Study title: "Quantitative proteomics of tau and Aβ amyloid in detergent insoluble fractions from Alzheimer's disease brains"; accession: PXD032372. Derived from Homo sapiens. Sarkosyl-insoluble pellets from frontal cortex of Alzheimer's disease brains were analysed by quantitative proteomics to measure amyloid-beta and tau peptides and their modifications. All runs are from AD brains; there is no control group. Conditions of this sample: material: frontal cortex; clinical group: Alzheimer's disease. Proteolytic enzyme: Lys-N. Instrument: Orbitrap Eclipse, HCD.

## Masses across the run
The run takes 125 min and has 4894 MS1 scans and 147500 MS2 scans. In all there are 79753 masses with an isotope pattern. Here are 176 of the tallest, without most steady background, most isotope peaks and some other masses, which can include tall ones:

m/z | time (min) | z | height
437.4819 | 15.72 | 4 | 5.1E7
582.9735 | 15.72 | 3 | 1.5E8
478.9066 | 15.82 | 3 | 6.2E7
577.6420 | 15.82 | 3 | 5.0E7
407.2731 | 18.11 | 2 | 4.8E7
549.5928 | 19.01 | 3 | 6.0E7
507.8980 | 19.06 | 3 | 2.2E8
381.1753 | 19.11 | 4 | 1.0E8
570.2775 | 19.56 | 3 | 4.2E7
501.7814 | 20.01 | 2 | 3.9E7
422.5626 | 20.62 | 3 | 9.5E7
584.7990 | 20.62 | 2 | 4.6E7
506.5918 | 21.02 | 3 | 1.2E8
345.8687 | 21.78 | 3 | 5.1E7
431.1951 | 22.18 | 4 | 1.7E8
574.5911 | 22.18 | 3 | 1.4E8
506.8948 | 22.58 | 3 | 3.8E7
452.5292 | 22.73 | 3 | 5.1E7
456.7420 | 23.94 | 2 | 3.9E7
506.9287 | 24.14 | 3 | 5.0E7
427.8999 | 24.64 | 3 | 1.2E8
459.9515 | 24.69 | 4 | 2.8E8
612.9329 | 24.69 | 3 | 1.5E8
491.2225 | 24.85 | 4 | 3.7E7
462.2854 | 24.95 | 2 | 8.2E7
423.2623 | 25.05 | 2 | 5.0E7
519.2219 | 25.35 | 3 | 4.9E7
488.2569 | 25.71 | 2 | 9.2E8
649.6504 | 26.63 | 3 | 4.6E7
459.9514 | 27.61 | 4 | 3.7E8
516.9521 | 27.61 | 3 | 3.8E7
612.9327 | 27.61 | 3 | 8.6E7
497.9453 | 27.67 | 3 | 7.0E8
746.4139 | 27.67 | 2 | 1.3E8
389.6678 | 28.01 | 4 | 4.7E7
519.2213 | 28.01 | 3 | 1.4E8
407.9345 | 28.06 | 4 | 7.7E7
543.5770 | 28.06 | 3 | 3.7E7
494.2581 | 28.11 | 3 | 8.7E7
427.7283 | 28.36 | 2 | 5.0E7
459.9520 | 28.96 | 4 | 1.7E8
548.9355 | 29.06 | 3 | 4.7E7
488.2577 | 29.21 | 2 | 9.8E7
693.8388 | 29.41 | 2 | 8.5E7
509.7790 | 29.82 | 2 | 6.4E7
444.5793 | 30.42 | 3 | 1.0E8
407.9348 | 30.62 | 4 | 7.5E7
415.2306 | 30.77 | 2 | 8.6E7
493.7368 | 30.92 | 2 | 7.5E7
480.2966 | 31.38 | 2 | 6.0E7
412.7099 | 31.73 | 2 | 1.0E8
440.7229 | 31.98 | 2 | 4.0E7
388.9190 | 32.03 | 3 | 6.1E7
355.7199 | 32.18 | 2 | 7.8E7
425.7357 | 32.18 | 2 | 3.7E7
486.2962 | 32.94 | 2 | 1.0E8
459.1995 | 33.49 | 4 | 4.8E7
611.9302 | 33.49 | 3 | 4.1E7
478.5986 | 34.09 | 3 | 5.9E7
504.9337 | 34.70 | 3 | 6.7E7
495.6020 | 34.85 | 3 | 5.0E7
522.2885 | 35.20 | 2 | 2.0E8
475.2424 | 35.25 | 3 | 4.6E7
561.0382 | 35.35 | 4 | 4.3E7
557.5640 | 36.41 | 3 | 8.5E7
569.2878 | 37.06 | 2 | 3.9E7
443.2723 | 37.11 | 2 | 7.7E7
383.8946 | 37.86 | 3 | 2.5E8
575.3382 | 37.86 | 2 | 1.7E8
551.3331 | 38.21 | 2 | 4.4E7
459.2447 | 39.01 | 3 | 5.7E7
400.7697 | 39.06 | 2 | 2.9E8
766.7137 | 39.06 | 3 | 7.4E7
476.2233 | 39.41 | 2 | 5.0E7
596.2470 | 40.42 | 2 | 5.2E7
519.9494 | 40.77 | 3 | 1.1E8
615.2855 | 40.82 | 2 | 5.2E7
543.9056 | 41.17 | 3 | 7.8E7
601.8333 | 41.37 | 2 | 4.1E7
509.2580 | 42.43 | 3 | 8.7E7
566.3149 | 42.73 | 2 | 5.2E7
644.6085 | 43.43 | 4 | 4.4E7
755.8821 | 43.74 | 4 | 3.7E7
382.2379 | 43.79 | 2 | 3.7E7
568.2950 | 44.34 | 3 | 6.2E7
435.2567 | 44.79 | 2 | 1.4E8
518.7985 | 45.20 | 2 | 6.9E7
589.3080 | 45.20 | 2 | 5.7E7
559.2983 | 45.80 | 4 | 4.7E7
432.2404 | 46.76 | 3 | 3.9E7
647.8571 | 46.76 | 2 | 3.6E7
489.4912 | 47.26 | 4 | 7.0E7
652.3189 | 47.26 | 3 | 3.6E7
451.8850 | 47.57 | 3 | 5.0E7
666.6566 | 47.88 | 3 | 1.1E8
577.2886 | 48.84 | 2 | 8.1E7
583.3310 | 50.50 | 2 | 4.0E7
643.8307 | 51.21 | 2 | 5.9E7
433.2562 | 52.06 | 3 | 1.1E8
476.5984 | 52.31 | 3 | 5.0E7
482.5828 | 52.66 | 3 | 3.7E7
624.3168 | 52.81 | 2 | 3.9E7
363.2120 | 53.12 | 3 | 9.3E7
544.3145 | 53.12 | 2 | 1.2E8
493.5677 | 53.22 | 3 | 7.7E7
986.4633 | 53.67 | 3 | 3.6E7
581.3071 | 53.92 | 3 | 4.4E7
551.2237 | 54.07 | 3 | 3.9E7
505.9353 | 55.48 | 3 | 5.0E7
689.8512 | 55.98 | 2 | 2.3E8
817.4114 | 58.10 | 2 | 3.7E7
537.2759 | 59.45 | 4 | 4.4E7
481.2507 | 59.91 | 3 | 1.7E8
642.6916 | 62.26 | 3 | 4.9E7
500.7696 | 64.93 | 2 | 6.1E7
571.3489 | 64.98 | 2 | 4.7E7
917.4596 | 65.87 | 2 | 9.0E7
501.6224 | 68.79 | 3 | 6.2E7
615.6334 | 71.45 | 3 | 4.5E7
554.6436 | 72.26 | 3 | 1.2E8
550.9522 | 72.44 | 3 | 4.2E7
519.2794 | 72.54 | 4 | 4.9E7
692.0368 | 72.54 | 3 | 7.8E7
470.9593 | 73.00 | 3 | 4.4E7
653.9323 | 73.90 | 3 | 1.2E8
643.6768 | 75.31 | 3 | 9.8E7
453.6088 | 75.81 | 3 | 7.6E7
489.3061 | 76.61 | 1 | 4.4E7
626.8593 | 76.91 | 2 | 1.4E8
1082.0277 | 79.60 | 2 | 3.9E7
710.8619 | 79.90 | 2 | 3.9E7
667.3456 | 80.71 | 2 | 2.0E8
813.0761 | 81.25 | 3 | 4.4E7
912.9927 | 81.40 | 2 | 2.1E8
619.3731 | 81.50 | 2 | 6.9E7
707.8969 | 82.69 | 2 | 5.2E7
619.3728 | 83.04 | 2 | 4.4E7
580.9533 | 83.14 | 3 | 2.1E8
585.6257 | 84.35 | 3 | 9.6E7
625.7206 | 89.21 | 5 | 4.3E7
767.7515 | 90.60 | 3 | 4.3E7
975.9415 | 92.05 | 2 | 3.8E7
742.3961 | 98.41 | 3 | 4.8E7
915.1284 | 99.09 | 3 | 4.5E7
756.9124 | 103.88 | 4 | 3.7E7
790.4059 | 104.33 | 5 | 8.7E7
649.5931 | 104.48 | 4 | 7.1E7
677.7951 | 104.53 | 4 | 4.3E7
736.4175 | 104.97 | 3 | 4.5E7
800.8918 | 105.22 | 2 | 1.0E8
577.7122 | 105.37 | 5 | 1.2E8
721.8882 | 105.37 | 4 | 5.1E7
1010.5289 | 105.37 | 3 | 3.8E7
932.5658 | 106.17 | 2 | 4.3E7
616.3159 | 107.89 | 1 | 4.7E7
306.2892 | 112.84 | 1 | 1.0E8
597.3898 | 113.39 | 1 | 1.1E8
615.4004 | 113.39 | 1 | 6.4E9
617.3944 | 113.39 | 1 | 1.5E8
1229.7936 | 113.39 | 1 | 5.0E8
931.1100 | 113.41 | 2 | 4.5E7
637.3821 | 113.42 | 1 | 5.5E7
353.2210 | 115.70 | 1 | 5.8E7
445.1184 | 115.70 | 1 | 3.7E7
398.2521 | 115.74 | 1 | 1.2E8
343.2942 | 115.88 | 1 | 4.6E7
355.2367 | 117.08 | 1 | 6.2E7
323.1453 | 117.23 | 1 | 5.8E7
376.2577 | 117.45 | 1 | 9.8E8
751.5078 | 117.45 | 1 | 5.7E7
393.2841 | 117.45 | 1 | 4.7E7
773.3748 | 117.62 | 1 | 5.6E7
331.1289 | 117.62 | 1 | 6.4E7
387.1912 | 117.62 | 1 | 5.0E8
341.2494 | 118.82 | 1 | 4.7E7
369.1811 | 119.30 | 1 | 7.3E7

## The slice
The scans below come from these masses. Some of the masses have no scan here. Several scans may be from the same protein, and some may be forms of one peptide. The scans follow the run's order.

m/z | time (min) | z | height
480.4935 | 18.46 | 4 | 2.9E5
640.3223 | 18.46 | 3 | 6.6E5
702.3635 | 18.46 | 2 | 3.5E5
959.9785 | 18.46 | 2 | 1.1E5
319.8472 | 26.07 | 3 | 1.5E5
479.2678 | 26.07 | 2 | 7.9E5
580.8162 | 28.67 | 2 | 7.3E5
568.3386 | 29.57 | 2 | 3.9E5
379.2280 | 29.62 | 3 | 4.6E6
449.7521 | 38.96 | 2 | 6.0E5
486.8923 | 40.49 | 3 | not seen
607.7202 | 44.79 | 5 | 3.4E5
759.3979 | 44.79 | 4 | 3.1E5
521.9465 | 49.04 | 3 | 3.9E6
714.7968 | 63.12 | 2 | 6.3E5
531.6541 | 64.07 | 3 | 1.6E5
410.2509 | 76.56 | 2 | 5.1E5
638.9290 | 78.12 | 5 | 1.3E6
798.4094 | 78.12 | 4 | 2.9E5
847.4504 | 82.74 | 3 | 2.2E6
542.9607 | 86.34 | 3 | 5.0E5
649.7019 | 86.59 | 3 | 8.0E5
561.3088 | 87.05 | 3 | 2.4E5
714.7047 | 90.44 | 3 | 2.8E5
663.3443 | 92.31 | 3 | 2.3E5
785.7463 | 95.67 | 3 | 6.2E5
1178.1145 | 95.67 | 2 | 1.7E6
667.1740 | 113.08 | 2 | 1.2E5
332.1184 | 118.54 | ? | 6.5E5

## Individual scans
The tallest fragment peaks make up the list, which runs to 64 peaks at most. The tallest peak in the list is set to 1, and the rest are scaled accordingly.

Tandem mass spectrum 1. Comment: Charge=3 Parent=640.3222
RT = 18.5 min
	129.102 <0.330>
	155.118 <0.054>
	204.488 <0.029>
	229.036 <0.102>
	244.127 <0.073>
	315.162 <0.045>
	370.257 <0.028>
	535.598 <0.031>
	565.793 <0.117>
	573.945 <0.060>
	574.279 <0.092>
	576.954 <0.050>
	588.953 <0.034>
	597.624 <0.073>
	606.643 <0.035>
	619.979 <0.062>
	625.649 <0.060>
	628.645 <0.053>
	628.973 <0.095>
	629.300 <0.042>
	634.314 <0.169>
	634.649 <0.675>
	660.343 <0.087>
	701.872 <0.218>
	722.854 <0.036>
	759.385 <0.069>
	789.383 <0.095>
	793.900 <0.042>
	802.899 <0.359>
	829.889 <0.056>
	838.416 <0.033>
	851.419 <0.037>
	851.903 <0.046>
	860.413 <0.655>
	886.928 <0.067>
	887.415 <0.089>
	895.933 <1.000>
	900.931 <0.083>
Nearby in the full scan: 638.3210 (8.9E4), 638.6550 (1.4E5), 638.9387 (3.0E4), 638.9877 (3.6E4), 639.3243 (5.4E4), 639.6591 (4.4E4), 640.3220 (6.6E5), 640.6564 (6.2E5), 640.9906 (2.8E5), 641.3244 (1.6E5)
Matched peaks: 660.34 y6, 789.38 y7 +E, 701.87 y12^2, 759.39 y13^2 +N[Deamidated], 802.90 y14^2 +S, 860.41 y15^2 +D, 573.95 y15^3, 895.93 y16^2 +A, 597.62 y16^3, 315.16 b3 +KAD, 565.79 b10^2, 722.85 b13^2 +EAN, 793.90 y14-H2O^2, 851.90 y15-NH3^2, 886.93 y16-H2O^2, 887.42 y16-NH3^2, 634.31 parent-H2O^3, 634.65 parent-NH3^3, 244.13 internal-N[Deamidated]K, 574.28 y15^3+i
Match: KADSN[Deamidated]KTRIDEANQRAT, probability 0.98

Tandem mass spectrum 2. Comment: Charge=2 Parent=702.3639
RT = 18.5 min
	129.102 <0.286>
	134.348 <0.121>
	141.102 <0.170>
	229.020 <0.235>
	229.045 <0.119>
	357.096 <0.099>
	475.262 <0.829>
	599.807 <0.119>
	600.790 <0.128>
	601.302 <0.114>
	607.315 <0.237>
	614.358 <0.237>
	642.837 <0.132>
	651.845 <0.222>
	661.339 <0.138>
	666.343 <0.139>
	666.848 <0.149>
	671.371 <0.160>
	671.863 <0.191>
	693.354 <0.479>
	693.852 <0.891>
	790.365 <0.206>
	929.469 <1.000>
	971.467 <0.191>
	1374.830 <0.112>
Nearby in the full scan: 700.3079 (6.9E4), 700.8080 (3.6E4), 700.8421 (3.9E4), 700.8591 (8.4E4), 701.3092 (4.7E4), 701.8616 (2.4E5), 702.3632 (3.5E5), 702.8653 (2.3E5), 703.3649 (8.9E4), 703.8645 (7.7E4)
Matched peaks: 475.26 y4, 661.34 y6 +AN[Deamidated], 790.37 y7 +E, 614.36 b5, 929.47 b8 +EAN[Deamidated], 607.32 b10^2 +QR, 642.84 b11^2 +A, 693.35 parent-H2O^2, 693.85 parent-NH3^2
Match: KTRIDEAN[Deamidated]QRAT, probability 0.90

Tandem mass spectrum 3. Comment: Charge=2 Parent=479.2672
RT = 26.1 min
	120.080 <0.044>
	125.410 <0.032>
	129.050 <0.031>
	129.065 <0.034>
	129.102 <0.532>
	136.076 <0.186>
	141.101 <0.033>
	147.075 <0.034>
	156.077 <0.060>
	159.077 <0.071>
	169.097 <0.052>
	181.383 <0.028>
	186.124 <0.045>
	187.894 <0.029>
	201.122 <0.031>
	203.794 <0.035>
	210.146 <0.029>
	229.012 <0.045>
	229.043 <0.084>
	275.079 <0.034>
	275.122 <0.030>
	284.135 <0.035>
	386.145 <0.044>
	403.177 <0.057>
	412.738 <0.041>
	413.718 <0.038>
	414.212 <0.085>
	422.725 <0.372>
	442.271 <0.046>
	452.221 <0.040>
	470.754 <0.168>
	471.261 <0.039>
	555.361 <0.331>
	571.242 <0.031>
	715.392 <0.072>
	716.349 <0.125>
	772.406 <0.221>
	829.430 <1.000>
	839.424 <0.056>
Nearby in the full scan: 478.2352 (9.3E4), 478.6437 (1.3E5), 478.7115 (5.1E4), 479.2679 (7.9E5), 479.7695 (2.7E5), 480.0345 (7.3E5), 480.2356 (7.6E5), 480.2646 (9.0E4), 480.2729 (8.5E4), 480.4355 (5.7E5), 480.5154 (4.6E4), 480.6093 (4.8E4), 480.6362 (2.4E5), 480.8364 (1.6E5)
Matched peaks: 555.36 y5, 715.39 y6 +C[Carbamidomethyl], 772.41 y7 +G, 829.43 y8 +G, 186.12 b2 +KG, 403.18 b4 +GC[Carbamidomethyl], 413.72 b8^2, 169.10 b2-NH3, 386.15 b4-NH3, 470.75 parent-NH3^2, 275.08 internal-GGC[Carbamidomethyl]
Match: KGGC[Carbamidomethyl]PAVRL, probability 0.99

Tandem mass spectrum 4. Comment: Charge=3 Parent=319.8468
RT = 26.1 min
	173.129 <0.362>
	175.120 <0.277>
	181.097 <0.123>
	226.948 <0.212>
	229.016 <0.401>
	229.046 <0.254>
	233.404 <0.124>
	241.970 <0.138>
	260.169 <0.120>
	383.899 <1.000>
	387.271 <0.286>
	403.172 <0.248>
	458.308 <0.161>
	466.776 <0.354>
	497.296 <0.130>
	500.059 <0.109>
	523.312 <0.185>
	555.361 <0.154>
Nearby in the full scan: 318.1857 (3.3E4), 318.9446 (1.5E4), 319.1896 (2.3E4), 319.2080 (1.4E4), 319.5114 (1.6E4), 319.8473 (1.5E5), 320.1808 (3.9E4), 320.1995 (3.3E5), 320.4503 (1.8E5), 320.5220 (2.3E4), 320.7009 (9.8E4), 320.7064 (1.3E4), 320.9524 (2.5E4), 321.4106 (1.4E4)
Matched peaks: 387.27 y3 +VRL, 458.31 y4 +A, 555.36 y5 +P, 403.17 b4
Match: KGGC[Carbamidomethyl]PAVRL, probability 0.90

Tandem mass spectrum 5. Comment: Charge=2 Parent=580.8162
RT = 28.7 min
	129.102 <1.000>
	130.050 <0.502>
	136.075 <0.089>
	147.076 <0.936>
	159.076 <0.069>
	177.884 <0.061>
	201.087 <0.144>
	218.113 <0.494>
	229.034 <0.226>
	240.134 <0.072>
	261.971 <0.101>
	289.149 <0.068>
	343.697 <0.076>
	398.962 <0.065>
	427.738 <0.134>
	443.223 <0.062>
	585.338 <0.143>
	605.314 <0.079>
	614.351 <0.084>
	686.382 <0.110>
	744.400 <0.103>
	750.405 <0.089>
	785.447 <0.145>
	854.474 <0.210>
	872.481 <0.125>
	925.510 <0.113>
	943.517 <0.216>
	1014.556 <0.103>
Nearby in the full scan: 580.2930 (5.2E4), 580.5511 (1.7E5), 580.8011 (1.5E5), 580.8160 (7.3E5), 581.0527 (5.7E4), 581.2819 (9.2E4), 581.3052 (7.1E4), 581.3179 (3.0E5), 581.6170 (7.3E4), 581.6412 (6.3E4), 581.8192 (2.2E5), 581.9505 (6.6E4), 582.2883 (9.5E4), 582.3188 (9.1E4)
Matched peaks: 147.08 y1 +Q, 218.11 y2 +A, 289.15 y3 +A, 585.34 b5, 686.38 b6 +T, 343.70 b6^2, 785.45 b7 +V, 872.48 b8 +S, 943.52 b9 +A, 1014.56 b10 +A, 130.05 y1-NH3, 201.09 y2-NH3, 854.47 b8-H2O, 427.74 b8-H2O^2, 925.51 b9-H2O, 159.08 internal-SA
Match: KSQQLTVSAAQ, probability 0.99

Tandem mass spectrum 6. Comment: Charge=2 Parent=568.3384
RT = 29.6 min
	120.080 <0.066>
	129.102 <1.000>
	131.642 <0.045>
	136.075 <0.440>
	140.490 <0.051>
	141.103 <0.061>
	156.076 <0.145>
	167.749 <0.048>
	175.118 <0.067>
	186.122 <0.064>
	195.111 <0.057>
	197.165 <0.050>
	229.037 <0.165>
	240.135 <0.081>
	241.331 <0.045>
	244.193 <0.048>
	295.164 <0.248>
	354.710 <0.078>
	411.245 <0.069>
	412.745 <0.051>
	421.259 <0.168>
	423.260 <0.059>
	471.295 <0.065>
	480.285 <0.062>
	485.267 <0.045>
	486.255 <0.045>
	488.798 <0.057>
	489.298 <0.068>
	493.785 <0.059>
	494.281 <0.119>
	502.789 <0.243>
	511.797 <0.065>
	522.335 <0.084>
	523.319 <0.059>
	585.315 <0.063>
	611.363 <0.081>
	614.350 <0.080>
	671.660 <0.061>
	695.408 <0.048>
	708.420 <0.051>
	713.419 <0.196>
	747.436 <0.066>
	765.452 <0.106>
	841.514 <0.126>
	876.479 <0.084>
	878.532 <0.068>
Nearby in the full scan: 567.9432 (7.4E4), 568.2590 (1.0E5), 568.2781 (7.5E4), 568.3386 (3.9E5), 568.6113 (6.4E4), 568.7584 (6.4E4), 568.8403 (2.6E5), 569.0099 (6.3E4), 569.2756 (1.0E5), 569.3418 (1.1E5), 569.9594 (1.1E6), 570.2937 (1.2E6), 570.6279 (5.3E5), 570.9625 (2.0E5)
Matched peaks: 295.16 y2 +YL, 423.26 y3 +K, 522.34 y4 +V, 765.45 y6 +KD, 878.53 y7 +I, 614.35 b5, 713.42 b6 +V, 841.51 b7 +K, 421.26 b7^2, 502.79 b8^2 +Y, 747.44 y6-H2O, 240.14 b2-H2O, 695.41 b6-H2O, 412.75 b7-NH3^2, 493.79 b8-H2O^2, 494.28 b8-NH3^2, 471.30 internal-KDVK, 486.26 internal-EIKD, 136.08 immonium Y
Match: KEIKDVKYL, probability 0.99

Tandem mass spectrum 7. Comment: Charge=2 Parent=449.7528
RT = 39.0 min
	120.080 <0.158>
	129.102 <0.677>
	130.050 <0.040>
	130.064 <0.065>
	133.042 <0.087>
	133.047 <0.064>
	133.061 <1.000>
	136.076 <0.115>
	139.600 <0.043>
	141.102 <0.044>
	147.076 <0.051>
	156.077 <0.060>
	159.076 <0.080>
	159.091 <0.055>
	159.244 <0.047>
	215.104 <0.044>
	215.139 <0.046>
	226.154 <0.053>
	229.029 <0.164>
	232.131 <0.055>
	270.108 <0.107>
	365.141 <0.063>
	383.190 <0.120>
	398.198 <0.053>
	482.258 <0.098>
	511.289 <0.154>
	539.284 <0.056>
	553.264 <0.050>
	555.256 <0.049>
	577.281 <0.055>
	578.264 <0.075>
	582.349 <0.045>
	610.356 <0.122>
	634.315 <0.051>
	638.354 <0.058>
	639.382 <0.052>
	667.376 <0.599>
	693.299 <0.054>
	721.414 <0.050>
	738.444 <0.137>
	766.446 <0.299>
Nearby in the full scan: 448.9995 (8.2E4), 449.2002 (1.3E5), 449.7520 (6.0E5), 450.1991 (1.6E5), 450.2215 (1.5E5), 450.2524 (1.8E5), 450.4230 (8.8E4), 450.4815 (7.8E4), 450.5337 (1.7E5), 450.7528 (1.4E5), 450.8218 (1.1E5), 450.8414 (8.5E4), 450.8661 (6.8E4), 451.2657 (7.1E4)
Matched peaks: 133.06 y1 +N, 232.13 y2 +V, 226.15 b2 +KP, 398.20 b4 +GD, 511.29 b5 +L, 610.36 b6 +V, 667.38 b7 +G, 766.45 b8 +V, 215.10 y2-NH3, 639.38 a7, 270.11 internal-PGD, 383.19 internal-PGDL, 482.26 internal-PGDLV, 539.28 internal-PGDLVG
Match: KPGDLVGVN, probability 0.99

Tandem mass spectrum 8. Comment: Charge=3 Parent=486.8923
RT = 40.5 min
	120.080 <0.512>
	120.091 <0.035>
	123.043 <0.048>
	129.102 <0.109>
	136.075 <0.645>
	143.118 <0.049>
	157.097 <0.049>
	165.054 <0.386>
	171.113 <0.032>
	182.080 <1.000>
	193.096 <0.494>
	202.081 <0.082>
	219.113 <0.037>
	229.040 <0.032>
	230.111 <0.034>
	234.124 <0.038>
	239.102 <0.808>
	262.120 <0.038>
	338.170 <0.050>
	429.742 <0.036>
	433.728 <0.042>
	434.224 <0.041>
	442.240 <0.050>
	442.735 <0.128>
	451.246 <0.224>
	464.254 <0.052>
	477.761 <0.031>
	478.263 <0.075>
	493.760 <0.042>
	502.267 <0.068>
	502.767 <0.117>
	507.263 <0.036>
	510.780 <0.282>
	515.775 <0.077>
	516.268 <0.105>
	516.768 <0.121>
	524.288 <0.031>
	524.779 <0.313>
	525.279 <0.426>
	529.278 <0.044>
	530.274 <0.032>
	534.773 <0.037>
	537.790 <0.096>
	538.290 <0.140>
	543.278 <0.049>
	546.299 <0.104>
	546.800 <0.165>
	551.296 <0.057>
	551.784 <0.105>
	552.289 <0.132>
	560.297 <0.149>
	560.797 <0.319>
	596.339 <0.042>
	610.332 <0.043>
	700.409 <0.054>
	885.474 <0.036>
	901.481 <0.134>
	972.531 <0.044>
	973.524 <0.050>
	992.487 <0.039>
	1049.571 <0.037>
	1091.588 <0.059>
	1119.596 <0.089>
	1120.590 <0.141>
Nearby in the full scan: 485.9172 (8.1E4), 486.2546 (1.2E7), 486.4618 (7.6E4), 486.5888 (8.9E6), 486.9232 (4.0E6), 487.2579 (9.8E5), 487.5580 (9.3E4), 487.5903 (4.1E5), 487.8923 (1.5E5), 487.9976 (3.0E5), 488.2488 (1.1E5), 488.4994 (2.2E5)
Matched peaks: none made
Match: unidentified

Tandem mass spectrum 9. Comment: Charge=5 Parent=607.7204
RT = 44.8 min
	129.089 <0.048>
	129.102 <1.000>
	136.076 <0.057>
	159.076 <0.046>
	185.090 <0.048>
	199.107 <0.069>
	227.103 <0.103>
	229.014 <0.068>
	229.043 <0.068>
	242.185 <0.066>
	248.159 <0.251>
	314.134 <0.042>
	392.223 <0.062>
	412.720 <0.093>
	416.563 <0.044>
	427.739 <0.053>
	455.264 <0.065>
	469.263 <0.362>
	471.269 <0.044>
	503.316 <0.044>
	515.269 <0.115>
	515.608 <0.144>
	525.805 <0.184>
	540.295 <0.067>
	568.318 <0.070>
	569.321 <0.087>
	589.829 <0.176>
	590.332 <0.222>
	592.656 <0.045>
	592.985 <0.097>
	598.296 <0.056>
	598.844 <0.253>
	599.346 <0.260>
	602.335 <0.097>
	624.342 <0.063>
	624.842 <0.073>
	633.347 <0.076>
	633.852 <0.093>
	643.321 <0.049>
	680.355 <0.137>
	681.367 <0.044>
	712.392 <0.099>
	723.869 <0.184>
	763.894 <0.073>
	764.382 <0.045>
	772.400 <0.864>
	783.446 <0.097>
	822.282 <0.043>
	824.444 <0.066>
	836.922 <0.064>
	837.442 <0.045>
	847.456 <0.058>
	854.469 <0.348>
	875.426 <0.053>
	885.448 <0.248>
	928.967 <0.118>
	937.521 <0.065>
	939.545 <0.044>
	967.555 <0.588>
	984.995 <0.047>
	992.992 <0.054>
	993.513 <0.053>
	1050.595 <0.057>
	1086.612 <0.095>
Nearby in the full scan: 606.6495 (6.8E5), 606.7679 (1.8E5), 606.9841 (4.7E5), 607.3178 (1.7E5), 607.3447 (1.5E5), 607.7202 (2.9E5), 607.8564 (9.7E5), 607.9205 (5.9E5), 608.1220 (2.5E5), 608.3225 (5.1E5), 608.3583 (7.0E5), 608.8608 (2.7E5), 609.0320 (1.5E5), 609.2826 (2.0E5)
Matched peaks: 680.36 y12^2, 723.87 y13^2 +S, 772.40 y14^2 +P, 515.27 y14^3, 836.92 y15^2 +E, 885.45 y16^2 +P, 928.97 y17^2 +S, 992.99 y18^2 +Q, 824.44 b8, 412.72 b8^2, 937.52 b9 +L, 469.26 b9^2, 1050.60 b10 +L, 525.81 b10^2, 589.83 b11^2 +Q, 633.35 b12^2 +S, 763.89 y14-NH3^2, 624.34 b12-H2O^2, 624.84 b12-NH3^2, 314.13 internal-SPE, 136.08 immonium Y, 515.61 y14^3+i, 590.33 b11^2+i, 633.85 b12^2+i
Match: KPRPSSGNLLQSPEPSYGPARPRQQSLS, probability 0.90

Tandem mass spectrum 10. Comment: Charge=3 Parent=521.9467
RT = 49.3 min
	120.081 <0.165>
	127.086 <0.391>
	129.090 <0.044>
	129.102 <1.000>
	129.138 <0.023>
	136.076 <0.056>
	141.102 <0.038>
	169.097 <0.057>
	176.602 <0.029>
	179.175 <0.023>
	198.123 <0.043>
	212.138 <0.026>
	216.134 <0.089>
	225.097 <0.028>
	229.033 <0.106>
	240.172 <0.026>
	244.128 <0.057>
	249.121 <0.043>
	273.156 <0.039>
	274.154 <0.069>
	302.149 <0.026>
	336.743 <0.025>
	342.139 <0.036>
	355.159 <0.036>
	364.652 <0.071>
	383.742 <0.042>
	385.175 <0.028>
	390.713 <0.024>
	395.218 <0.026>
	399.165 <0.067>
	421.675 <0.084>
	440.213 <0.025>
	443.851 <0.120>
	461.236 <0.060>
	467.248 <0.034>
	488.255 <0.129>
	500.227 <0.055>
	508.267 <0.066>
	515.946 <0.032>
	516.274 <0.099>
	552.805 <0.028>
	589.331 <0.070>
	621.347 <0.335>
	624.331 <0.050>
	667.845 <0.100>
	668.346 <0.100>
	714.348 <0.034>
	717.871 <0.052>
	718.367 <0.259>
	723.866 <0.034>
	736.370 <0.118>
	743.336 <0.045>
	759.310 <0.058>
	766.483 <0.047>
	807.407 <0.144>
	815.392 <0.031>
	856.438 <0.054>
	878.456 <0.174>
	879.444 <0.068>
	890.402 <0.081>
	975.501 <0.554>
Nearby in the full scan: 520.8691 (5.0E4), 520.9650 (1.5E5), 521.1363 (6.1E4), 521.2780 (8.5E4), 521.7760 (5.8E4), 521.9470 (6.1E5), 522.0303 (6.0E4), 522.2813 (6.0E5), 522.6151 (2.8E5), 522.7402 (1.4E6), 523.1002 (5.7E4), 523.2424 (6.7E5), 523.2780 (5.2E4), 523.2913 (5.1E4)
Matched peaks: 508.27 y3 +RWF, 621.35 y4 +I, 736.37 y5 +D, 807.41 y6 +A, 878.46 y7 +A, 975.50 y8 +P, 488.26 y8^2, 624.33 y11^2 +GSK, 667.85 y12^2 +S, 718.37 y13^2 +T, 461.24 b5, 589.33 b6 +K, 212.14 b2-H2O, 515.95 parent-H2O^3, 516.27 parent-NH3^3, 141.10 internal-PA-CO, 169.10 internal-PA, 198.12 internal-SK-H2O, 216.13 internal-SK, 273.16 internal-GSK, 355.16 internal-PAAD, 120.08 immonium F, 668.35 y12^2+i
Match: KTSGSKPAADIRWF, probability 0.99

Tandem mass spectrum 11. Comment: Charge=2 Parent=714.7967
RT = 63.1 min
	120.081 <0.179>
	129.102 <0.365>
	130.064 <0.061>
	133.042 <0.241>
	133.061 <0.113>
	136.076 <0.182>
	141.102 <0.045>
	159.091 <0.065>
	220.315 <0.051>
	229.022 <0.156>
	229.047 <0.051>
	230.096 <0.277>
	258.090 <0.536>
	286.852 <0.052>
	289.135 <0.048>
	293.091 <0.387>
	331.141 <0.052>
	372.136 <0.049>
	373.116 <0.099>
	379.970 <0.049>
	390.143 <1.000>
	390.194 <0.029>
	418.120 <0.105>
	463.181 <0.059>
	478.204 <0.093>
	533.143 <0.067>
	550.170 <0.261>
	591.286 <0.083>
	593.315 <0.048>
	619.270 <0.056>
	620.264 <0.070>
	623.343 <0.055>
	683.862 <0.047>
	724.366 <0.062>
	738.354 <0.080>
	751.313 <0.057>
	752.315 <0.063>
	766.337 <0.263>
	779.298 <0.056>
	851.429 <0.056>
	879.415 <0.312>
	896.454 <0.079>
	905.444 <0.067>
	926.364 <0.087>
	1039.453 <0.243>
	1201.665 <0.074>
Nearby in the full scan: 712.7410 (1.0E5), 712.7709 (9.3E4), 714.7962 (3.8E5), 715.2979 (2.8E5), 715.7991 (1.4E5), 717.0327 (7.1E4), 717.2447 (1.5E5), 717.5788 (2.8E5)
Matched peaks: 133.06 y1 +N, 293.09 y2 +C[Carbamidomethyl], 390.14 y3 +P, 550.17 y4 +C[Carbamidomethyl], 289.14 b2 +KC[Carbamidomethyl], 619.27 b5 +C[Carbamidomethyl]GL, 766.34 b6 +F, 879.42 b7 +I, 1039.45 b8 +C[Carbamidomethyl], 372.14 y3-H2O, 373.12 y3-NH3, 533.14 y4-NH3, 851.43 a7, 230.10 internal-C[Carbamidomethyl]P-CO, 258.09 internal-C[Carbamidomethyl]P, 331.14 internal-C[Carbamidomethyl]GL, 418.12 internal-C[Carbamidomethyl]PC[Carbamidomethyl], 120.08 immonium F, 133.04 immonium C(cam)
Match: KC[Carbamidomethyl]C[Carbamidomethyl]GLFIC[Carbamidomethyl]PC[Carbamidomethyl]N, probability 0.99

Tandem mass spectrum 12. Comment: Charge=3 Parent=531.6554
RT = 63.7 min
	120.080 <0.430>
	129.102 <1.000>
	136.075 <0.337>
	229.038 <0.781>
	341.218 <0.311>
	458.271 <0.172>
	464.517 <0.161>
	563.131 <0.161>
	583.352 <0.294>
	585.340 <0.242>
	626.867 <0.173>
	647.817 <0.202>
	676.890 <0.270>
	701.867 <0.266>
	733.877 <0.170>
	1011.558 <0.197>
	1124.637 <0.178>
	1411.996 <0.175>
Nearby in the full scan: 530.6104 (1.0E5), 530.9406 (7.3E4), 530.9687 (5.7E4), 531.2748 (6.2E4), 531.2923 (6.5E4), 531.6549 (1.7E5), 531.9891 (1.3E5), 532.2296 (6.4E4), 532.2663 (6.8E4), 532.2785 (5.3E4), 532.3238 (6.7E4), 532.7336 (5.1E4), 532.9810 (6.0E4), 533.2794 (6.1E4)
Matched peaks: 341.22 y3 +PPK, 583.35 y5 +EL, 626.87 b10^2, 129.10 y1-H2O
Match: KLWIIEARELPPK, probability 0.60 or other, probability 0.40

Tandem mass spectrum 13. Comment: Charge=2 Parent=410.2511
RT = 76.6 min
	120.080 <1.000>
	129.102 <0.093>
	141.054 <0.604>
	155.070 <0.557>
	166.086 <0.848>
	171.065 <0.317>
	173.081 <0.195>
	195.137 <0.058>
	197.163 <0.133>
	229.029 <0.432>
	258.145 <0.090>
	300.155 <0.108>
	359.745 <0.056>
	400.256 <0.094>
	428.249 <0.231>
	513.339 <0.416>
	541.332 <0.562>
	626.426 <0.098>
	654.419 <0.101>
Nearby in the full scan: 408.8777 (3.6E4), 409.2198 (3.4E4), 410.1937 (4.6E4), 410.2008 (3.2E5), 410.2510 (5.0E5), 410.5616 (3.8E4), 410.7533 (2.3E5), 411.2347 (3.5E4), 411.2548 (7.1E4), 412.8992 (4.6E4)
Matched peaks: 166.09 y1 +F, 258.15 b2 +KE, 428.25 b4 +GI, 541.33 b5 +I, 654.42 b6 +L, 400.26 a4, 513.34 a5, 626.43 a6, 300.16 internal-EGI, 120.08 immonium F
Match: KEGIILF, probability 0.75 or other, probability 0.25

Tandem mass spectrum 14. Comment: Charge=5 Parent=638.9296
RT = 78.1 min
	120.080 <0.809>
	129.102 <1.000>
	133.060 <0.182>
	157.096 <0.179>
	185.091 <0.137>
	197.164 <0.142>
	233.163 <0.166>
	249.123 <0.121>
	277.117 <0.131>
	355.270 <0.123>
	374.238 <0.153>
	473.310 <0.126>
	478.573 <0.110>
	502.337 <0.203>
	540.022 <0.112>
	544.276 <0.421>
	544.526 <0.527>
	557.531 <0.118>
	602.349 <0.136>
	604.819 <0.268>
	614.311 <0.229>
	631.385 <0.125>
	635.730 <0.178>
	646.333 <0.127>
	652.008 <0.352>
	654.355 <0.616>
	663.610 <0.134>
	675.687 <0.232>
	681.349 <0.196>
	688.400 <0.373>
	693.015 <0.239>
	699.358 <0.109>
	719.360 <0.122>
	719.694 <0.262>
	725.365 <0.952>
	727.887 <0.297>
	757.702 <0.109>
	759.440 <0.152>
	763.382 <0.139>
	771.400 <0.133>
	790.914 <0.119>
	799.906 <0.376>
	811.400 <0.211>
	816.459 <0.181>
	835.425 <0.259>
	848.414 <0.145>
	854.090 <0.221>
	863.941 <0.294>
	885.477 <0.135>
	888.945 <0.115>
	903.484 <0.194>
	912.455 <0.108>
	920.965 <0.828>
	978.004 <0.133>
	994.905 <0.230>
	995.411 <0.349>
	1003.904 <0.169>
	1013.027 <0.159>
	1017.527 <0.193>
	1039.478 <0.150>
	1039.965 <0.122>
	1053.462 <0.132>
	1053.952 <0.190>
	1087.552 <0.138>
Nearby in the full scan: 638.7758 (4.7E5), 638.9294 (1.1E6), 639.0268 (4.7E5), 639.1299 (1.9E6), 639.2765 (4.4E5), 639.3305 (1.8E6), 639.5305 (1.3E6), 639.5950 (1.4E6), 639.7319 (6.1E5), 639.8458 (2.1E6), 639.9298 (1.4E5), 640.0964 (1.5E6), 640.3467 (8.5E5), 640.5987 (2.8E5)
Matched peaks: 133.06 y1 +N, 374.24 y3 +KL, 473.31 y4 +V, 602.35 y5 +E, 478.57 y11^3, 888.95 y14^2 +TLE, 693.02 y17^3 +GDK, 1087.55 y18^2 +P, 725.37 y18^3, 763.38 y19^3 +N, 811.40 y21^3 +GS, 854.09 y23^3 +GA, 355.27 b3 +KLL, 502.34 b4 +F, 631.39 b5 +E, 688.40 b6 +G, 759.44 b7 +A, 816.46 b8 +G, 903.48 b9 +S, 1017.53 b10 +N, 885.48 b9-H2O, 699.36 b14-NH3^2, 120.08 immonium F
Match: KLLFEGAGSNPGDKTLEDRFFEHEVKLN, probability 0.99

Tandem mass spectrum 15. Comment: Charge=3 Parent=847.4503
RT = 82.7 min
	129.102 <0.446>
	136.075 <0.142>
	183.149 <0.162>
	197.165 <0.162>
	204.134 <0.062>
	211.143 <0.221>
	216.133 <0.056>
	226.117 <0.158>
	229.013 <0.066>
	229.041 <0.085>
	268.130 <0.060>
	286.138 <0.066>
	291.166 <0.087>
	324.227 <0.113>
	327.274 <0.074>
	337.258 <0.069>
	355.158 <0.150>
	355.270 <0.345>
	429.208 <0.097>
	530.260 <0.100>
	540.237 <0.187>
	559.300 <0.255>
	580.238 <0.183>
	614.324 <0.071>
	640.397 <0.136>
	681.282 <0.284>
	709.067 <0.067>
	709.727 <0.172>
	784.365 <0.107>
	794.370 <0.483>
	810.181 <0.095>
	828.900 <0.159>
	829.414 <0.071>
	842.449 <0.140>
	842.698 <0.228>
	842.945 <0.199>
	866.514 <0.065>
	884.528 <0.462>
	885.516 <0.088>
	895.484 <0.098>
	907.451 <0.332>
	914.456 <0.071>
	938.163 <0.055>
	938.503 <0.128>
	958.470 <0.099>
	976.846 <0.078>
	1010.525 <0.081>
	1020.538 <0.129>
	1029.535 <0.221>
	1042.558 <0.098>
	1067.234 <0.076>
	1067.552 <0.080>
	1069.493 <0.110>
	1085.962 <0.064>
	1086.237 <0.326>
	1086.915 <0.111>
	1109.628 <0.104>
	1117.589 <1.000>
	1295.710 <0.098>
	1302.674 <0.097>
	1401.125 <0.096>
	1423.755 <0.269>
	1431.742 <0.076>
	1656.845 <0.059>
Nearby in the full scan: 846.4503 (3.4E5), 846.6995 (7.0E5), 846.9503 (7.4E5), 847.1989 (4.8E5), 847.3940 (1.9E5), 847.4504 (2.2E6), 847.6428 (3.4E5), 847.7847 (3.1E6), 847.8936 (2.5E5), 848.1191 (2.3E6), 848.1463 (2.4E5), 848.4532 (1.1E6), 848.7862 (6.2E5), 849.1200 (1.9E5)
Matched peaks: 204.13 y2 +KG, 291.17 y3 +S, 580.24 y5 +C[Carbamidomethyl]E, 681.28 y6 +T, 794.37 y7 +L, 907.45 y8 +I, 1020.54 y9 +L, 1117.59 y10 +P, 559.30 y10^2, 1302.67 y12 +GQ, 1656.85 y15 +PQE, 355.27 b3 +KII, 640.40 b6 +PST, 884.53 b8 +PF, 1109.63 b10 +PQ, 1295.71 b12 +EG, 1423.76 b13 +Q, 614.32 y11-H2O^2, 337.26 b3-H2O, 866.51 b8-H2O, 327.27 a3, 183.15 internal-IP-CO, 211.14 internal-IP, 216.13 internal-SK, 226.12 internal-PQ, 268.13 internal-PST-H2O, 286.14 internal-PST, 324.23 internal-IIP, 355.16 internal-PQE, 530.26 internal-PSTPF, 540.24 internal-PQEGQ
Match: KIIPSTPFPQEGQPLILTC[Carbamidomethyl]ESKG, probability 0.99

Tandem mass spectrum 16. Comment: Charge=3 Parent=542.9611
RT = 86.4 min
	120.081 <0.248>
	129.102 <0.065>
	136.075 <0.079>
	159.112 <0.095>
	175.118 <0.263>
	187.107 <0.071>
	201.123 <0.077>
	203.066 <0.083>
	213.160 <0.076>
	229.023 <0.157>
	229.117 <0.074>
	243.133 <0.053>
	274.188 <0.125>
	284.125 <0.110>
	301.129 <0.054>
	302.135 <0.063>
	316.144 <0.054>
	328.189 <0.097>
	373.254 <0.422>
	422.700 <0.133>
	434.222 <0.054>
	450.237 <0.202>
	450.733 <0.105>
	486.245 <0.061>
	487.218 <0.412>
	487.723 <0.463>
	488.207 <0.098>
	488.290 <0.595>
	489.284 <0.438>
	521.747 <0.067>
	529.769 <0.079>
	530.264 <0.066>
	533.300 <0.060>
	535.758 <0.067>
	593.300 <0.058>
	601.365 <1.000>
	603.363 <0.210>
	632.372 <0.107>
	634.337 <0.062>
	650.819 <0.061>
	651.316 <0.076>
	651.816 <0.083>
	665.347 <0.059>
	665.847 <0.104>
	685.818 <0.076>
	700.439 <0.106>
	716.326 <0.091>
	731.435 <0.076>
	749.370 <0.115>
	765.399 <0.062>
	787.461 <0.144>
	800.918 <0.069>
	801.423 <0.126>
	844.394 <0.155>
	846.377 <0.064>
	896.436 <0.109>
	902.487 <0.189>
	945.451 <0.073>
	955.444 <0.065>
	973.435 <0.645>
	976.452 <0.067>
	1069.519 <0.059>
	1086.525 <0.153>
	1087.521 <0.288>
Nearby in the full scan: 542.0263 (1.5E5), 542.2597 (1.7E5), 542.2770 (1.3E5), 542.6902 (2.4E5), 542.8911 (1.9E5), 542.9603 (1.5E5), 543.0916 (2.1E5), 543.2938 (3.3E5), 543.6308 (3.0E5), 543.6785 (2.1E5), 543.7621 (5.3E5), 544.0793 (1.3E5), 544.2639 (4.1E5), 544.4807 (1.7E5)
Matched peaks: 434.22 y4, 634.34 y6 +SI, 749.37 y7 +D, 896.44 y8 +F, 533.30 b5, 632.37 b6 +V, 731.44 b7 +V, 129.10 y1-H2O, 201.12 y2-NH3, 120.08 immonium F
Match: KGSIFVVFDSIESAK, probability 0.90

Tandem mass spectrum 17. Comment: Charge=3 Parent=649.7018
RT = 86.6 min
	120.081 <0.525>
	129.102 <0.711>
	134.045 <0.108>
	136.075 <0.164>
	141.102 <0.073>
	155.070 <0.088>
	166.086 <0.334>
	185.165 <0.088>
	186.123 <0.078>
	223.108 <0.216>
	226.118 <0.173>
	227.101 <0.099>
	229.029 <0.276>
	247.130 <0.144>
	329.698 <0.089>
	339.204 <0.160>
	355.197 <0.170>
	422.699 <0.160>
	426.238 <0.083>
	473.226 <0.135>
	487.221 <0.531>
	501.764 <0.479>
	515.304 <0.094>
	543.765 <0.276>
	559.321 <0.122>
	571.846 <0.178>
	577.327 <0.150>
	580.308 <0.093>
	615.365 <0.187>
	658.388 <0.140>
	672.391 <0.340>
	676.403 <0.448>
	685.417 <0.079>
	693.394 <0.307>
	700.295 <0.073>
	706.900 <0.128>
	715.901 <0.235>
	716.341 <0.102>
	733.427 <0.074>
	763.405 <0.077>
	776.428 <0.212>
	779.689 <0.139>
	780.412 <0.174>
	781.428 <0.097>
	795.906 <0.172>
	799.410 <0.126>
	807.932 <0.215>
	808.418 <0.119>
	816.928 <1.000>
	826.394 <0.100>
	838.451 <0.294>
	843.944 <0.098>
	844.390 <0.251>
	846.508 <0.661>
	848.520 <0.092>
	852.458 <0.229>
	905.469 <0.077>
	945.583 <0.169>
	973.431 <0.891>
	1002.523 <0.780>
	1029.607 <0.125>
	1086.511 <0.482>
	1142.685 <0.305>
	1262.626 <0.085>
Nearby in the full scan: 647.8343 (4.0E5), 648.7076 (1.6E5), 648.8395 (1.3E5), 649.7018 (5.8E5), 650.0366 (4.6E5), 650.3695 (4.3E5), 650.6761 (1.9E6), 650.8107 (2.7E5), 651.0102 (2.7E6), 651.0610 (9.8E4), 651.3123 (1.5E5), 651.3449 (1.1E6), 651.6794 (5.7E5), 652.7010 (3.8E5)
Matched peaks: 166.09 y1 +F, 223.11 y2 +G, 776.43 y7, 905.47 y8 +E, 1002.52 y9 +P, 501.76 y9^2, 577.33 b5, 676.40 b6 +V, 846.51 b8 +LG, 945.58 b9 +V, 559.32 b5-H2O, 658.39 b6-H2O, 329.70 b6-H2O^2, 339.20 internal-PQI, 355.20 internal-PEK, 580.31 internal-PEKPQ, 693.39 internal-PEKPQI, 120.08 immonium F, 136.08 immonium Y
Match: KAYLTVLGVPEKPQISGF, probability 0.90

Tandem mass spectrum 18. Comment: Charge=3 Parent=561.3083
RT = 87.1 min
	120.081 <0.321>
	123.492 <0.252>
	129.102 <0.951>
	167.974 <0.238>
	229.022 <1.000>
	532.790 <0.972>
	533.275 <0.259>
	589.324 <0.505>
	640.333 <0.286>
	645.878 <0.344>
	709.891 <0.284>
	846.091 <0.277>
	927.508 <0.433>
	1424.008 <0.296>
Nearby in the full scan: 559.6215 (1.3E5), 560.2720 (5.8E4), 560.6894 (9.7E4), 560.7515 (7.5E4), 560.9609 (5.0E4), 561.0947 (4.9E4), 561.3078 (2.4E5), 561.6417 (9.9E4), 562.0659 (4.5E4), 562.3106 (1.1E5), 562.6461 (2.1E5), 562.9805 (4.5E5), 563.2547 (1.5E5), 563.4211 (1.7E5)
Matched peaks: 927.51 b9, 532.79 b10^2 +H, 589.32 b11^2 +I, 645.88 b12^2 +L, 709.89 b13^2 +Q
Match: KEEVASALVHILQSTG, probability 0.90

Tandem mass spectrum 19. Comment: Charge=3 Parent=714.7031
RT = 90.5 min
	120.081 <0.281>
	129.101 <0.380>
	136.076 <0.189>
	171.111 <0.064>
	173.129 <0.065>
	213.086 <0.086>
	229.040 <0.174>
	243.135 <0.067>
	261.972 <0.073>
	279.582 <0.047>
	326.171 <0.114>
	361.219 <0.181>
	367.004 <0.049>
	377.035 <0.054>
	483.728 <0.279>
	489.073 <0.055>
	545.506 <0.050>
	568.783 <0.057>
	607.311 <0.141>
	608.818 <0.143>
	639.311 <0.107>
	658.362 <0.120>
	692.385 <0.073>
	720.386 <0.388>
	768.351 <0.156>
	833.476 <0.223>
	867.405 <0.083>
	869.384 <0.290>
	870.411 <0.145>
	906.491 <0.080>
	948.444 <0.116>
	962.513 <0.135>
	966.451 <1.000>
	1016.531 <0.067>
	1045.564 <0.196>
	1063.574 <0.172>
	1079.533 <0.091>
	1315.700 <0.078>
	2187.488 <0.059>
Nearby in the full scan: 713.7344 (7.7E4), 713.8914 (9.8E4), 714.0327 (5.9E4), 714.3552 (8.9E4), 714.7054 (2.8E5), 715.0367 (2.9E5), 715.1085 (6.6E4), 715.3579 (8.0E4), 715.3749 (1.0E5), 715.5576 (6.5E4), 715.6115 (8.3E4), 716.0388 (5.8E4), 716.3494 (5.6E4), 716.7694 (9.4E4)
Matched peaks: 361.22 y3 +SRV, 639.31 y5 +YD, 768.35 y6 +E, 869.38 y7 +T, 966.45 y8 +P, 483.73 y8^2, 1079.53 y9 +L, 906.49 y15^2, 607.31 b5, 720.39 b6 +I, 833.48 b7 +L, 962.51 b8 +E, 1063.57 b9 +T, 948.44 y8-H2O, 1045.56 b9-H2O, 243.14 internal-LE, 136.08 immonium Y
Match: KDSYLILETLPTEYDSRV, probability 0.99

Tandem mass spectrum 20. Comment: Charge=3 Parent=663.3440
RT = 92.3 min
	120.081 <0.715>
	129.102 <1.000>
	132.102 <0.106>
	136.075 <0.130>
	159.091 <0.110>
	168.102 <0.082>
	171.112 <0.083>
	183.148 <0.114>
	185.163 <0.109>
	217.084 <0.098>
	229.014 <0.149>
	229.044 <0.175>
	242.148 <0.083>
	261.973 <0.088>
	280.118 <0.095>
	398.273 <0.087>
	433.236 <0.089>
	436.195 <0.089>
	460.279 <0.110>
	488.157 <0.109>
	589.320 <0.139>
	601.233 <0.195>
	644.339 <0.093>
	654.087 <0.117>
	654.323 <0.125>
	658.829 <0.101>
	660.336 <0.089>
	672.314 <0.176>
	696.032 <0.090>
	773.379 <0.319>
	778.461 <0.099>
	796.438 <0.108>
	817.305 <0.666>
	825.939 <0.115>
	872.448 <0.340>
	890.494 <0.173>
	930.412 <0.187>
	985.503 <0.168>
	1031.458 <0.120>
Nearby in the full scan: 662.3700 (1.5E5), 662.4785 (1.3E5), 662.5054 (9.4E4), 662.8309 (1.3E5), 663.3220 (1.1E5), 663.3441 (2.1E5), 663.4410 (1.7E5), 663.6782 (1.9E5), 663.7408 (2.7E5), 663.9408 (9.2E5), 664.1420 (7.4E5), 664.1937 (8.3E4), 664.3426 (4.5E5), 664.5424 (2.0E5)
Matched peaks: 132.10 y1 +L, 460.28 y4 +KEA, 589.32 y5 +E, 644.34 b5, 773.38 b6 +E, 872.45 b7 +V, 159.09 immonium W
Match: KEVTWEVLEGEVEKEAL, probability 0.90

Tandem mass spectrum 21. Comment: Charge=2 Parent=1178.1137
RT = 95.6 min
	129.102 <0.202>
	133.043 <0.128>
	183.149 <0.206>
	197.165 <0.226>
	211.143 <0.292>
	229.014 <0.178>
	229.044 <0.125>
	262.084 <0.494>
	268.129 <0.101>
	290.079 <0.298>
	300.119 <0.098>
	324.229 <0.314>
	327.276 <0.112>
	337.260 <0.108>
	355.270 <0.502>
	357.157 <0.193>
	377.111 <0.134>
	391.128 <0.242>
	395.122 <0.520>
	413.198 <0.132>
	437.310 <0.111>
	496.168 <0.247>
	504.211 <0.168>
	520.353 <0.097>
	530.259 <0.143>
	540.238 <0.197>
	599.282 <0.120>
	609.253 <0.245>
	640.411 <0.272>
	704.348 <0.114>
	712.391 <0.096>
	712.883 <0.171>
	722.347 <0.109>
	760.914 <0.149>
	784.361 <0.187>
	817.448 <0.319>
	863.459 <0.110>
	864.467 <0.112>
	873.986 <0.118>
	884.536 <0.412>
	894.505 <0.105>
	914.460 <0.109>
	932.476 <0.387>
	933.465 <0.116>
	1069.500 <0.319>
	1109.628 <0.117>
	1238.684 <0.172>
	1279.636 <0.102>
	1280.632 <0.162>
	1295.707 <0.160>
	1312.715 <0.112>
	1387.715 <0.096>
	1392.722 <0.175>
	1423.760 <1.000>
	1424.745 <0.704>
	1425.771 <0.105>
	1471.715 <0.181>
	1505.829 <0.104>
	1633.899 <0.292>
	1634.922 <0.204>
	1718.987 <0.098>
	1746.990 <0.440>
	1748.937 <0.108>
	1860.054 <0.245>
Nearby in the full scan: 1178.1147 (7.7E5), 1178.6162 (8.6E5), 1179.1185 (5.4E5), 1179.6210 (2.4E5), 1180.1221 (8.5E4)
Against scan 15, this peptide measures about 185.12 Da lighter. Recurring here: scan 15's b3, b6, b8, b10, b12 and b13. Moved by the same mass: that scan's y5 to 395.12 (y3 here), y6 to 496.17 (y4 here), y7 to 609.25 (y5 here), y8 to 722.35 (y6 here), y10 to 932.48 (y8 here).
Matched peaks: 395.12 y3 +C[Carbamidomethyl]ES, 496.17 y4 +T, 609.25 y5 +L, 722.35 y6 +I, 932.48 y8 +PL, 1471.72 y13, 355.27 b3 +KII, 640.41 b6 +PST, 884.54 b8 +PF, 1109.63 b10 +PQ, 1238.68 b11 +E, 1295.71 b12 +G, 1423.76 b13 +Q, 712.39 b13^2, 760.91 b14^2 +P, 1633.90 b15 +L, 817.45 b15^2, 1746.99 b16 +I, 873.99 b16^2, 1860.05 b17 +L, 377.11 y3-H2O, 914.46 y8-H2O, 337.26 b3-H2O, 327.28 a3, 1718.99 a16, 183.15 internal-IP-CO, 211.14 internal-IP, 262.08 internal-TC[Carbamidomethyl], 290.08 internal-C[Carbamidomethyl]E, 324.23 internal-IIP, 391.13 internal-TC[Carbamidomethyl]E, 437.31 internal-PLIL, 504.21 internal-LTC[Carbamidomethyl]E, 530.26 internal-PSTPF, 599.28 internal-PFPQE, 133.04 immonium C(cam)
Match: KIIPSTPFPQEGQPLILTC[Carbamidomethyl]ES, probability 0.99

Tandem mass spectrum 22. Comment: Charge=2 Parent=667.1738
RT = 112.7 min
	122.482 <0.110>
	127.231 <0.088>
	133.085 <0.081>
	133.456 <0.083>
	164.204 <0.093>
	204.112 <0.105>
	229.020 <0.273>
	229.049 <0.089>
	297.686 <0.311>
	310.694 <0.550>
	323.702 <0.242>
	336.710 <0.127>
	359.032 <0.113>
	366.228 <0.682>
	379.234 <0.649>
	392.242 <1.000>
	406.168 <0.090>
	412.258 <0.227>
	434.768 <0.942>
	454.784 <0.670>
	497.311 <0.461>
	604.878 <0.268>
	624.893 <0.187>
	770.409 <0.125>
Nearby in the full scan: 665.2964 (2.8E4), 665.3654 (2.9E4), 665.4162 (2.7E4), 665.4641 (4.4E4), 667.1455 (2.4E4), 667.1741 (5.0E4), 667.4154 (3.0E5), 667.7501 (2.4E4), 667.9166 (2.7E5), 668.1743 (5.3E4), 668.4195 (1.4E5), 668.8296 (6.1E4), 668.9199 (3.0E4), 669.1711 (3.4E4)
Matched peaks: none made
Match: unidentified

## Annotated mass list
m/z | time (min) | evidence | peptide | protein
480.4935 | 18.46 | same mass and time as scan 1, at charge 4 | KADSN[Deamidated]KTRIDEANQRAT | SNAP25
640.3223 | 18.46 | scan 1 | KADSN[Deamidated]KTRIDEANQRAT | SNAP25
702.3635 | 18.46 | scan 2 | KTRIDEAN[Deamidated]QRAT | SNAP25
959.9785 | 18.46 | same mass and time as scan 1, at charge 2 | KADSN[Deamidated]KTRIDEANQRAT | SNAP25
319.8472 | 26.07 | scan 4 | KGGC[Carbamidomethyl]PAVRL | SYNGAP1
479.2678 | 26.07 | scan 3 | KGGC[Carbamidomethyl]PAVRL | SYNGAP1
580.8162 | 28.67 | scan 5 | KSQQLTVSAAQ | SYNGAP1
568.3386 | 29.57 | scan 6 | KEIKDVKYL | CADM2
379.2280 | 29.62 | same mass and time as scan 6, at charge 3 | KEIKDVKYL | CADM2
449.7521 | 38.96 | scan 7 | KPGDLVGVN | PSMC3
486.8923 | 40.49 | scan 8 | unknown | -
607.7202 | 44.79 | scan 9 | KPRPSSGNLLQSPEPSYGPARPRQQSLS | SYNGAP1
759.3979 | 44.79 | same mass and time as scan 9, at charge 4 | KPRPSSGNLLQSPEPSYGPARPRQQSLS | SYNGAP1
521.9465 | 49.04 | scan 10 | KTSGSKPAADIRWF | CADM2
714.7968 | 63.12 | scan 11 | KC[Carbamidomethyl]C[Carbamidomethyl]GLFIC[Carbamidomethyl]PC[Carbamidomethyl]N | a variant or close relative of SNAP25
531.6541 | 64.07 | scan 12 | KLWIIEARELPPK (uncertain) | SYNGAP1, if the peptide is right
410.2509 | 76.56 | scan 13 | KEGIILF (uncertain) | SSB, if the peptide is right
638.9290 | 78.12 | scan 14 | KLLFEGAGSNPGDKTLEDRFFEHEVKLN | ATP6V0D1
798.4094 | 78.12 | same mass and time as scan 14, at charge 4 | KLLFEGAGSNPGDKTLEDRFFEHEVKLN | ATP6V0D1
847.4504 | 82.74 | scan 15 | KIIPSTPFPQEGQPLILTC[Carbamidomethyl]ESKG | CADM2
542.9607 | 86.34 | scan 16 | KGSIFVVFDSIESAK | SSB
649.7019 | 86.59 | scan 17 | KAYLTVLGVPEKPQISGF | CADM2
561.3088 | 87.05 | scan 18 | KEEVASALVHILQSTG | SYNGAP1
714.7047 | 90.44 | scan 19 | KDSYLILETLPTEYDSRV | PSMC3
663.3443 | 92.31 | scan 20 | KEVTWEVLEGEVEKEAL | SSB
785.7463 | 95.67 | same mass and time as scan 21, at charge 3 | KIIPSTPFPQEGQPLILTC[Carbamidomethyl]ES | CADM2
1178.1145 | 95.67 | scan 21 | KIIPSTPFPQEGQPLILTC[Carbamidomethyl]ES | CADM2
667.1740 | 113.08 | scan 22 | unknown | -
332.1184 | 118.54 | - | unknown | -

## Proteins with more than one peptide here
- Scans 1, 2 and 11: 3 peptides of Synaptosomal-associated protein 25 (SNAP25, P60880) or of its close relatives.
- Scans 3, 4, 5, 9 and 18: 4 peptides of Ras/Rap GTPase-activating protein SynGAP (SYNGAP1, Q96PV0). These scans cover residues 394-402, 444-459 and 1072-1110 of its 1343 residues. Scan 12 may belong here too.
- Scans 6, 10, 15, 17 and 21: 5 peptides of Cell adhesion molecule 2 (CADM2, Q8N3J6). These scans cover residues 115-132, 147-160, 164-172 and 230-252 of its 435 residues.
- Scans 7 and 19: 2 peptides of 26S proteasome regulatory subunit 6A (PSMC3, P17980). These scans cover residues 146-172 of its 439 residues.
- Scans 16 and 20: 2 peptides of Lupus La protein (SSB, P05455). These scans cover residues 151-165 and 299-315 of its 408 residues. Scan 13 may belong here too.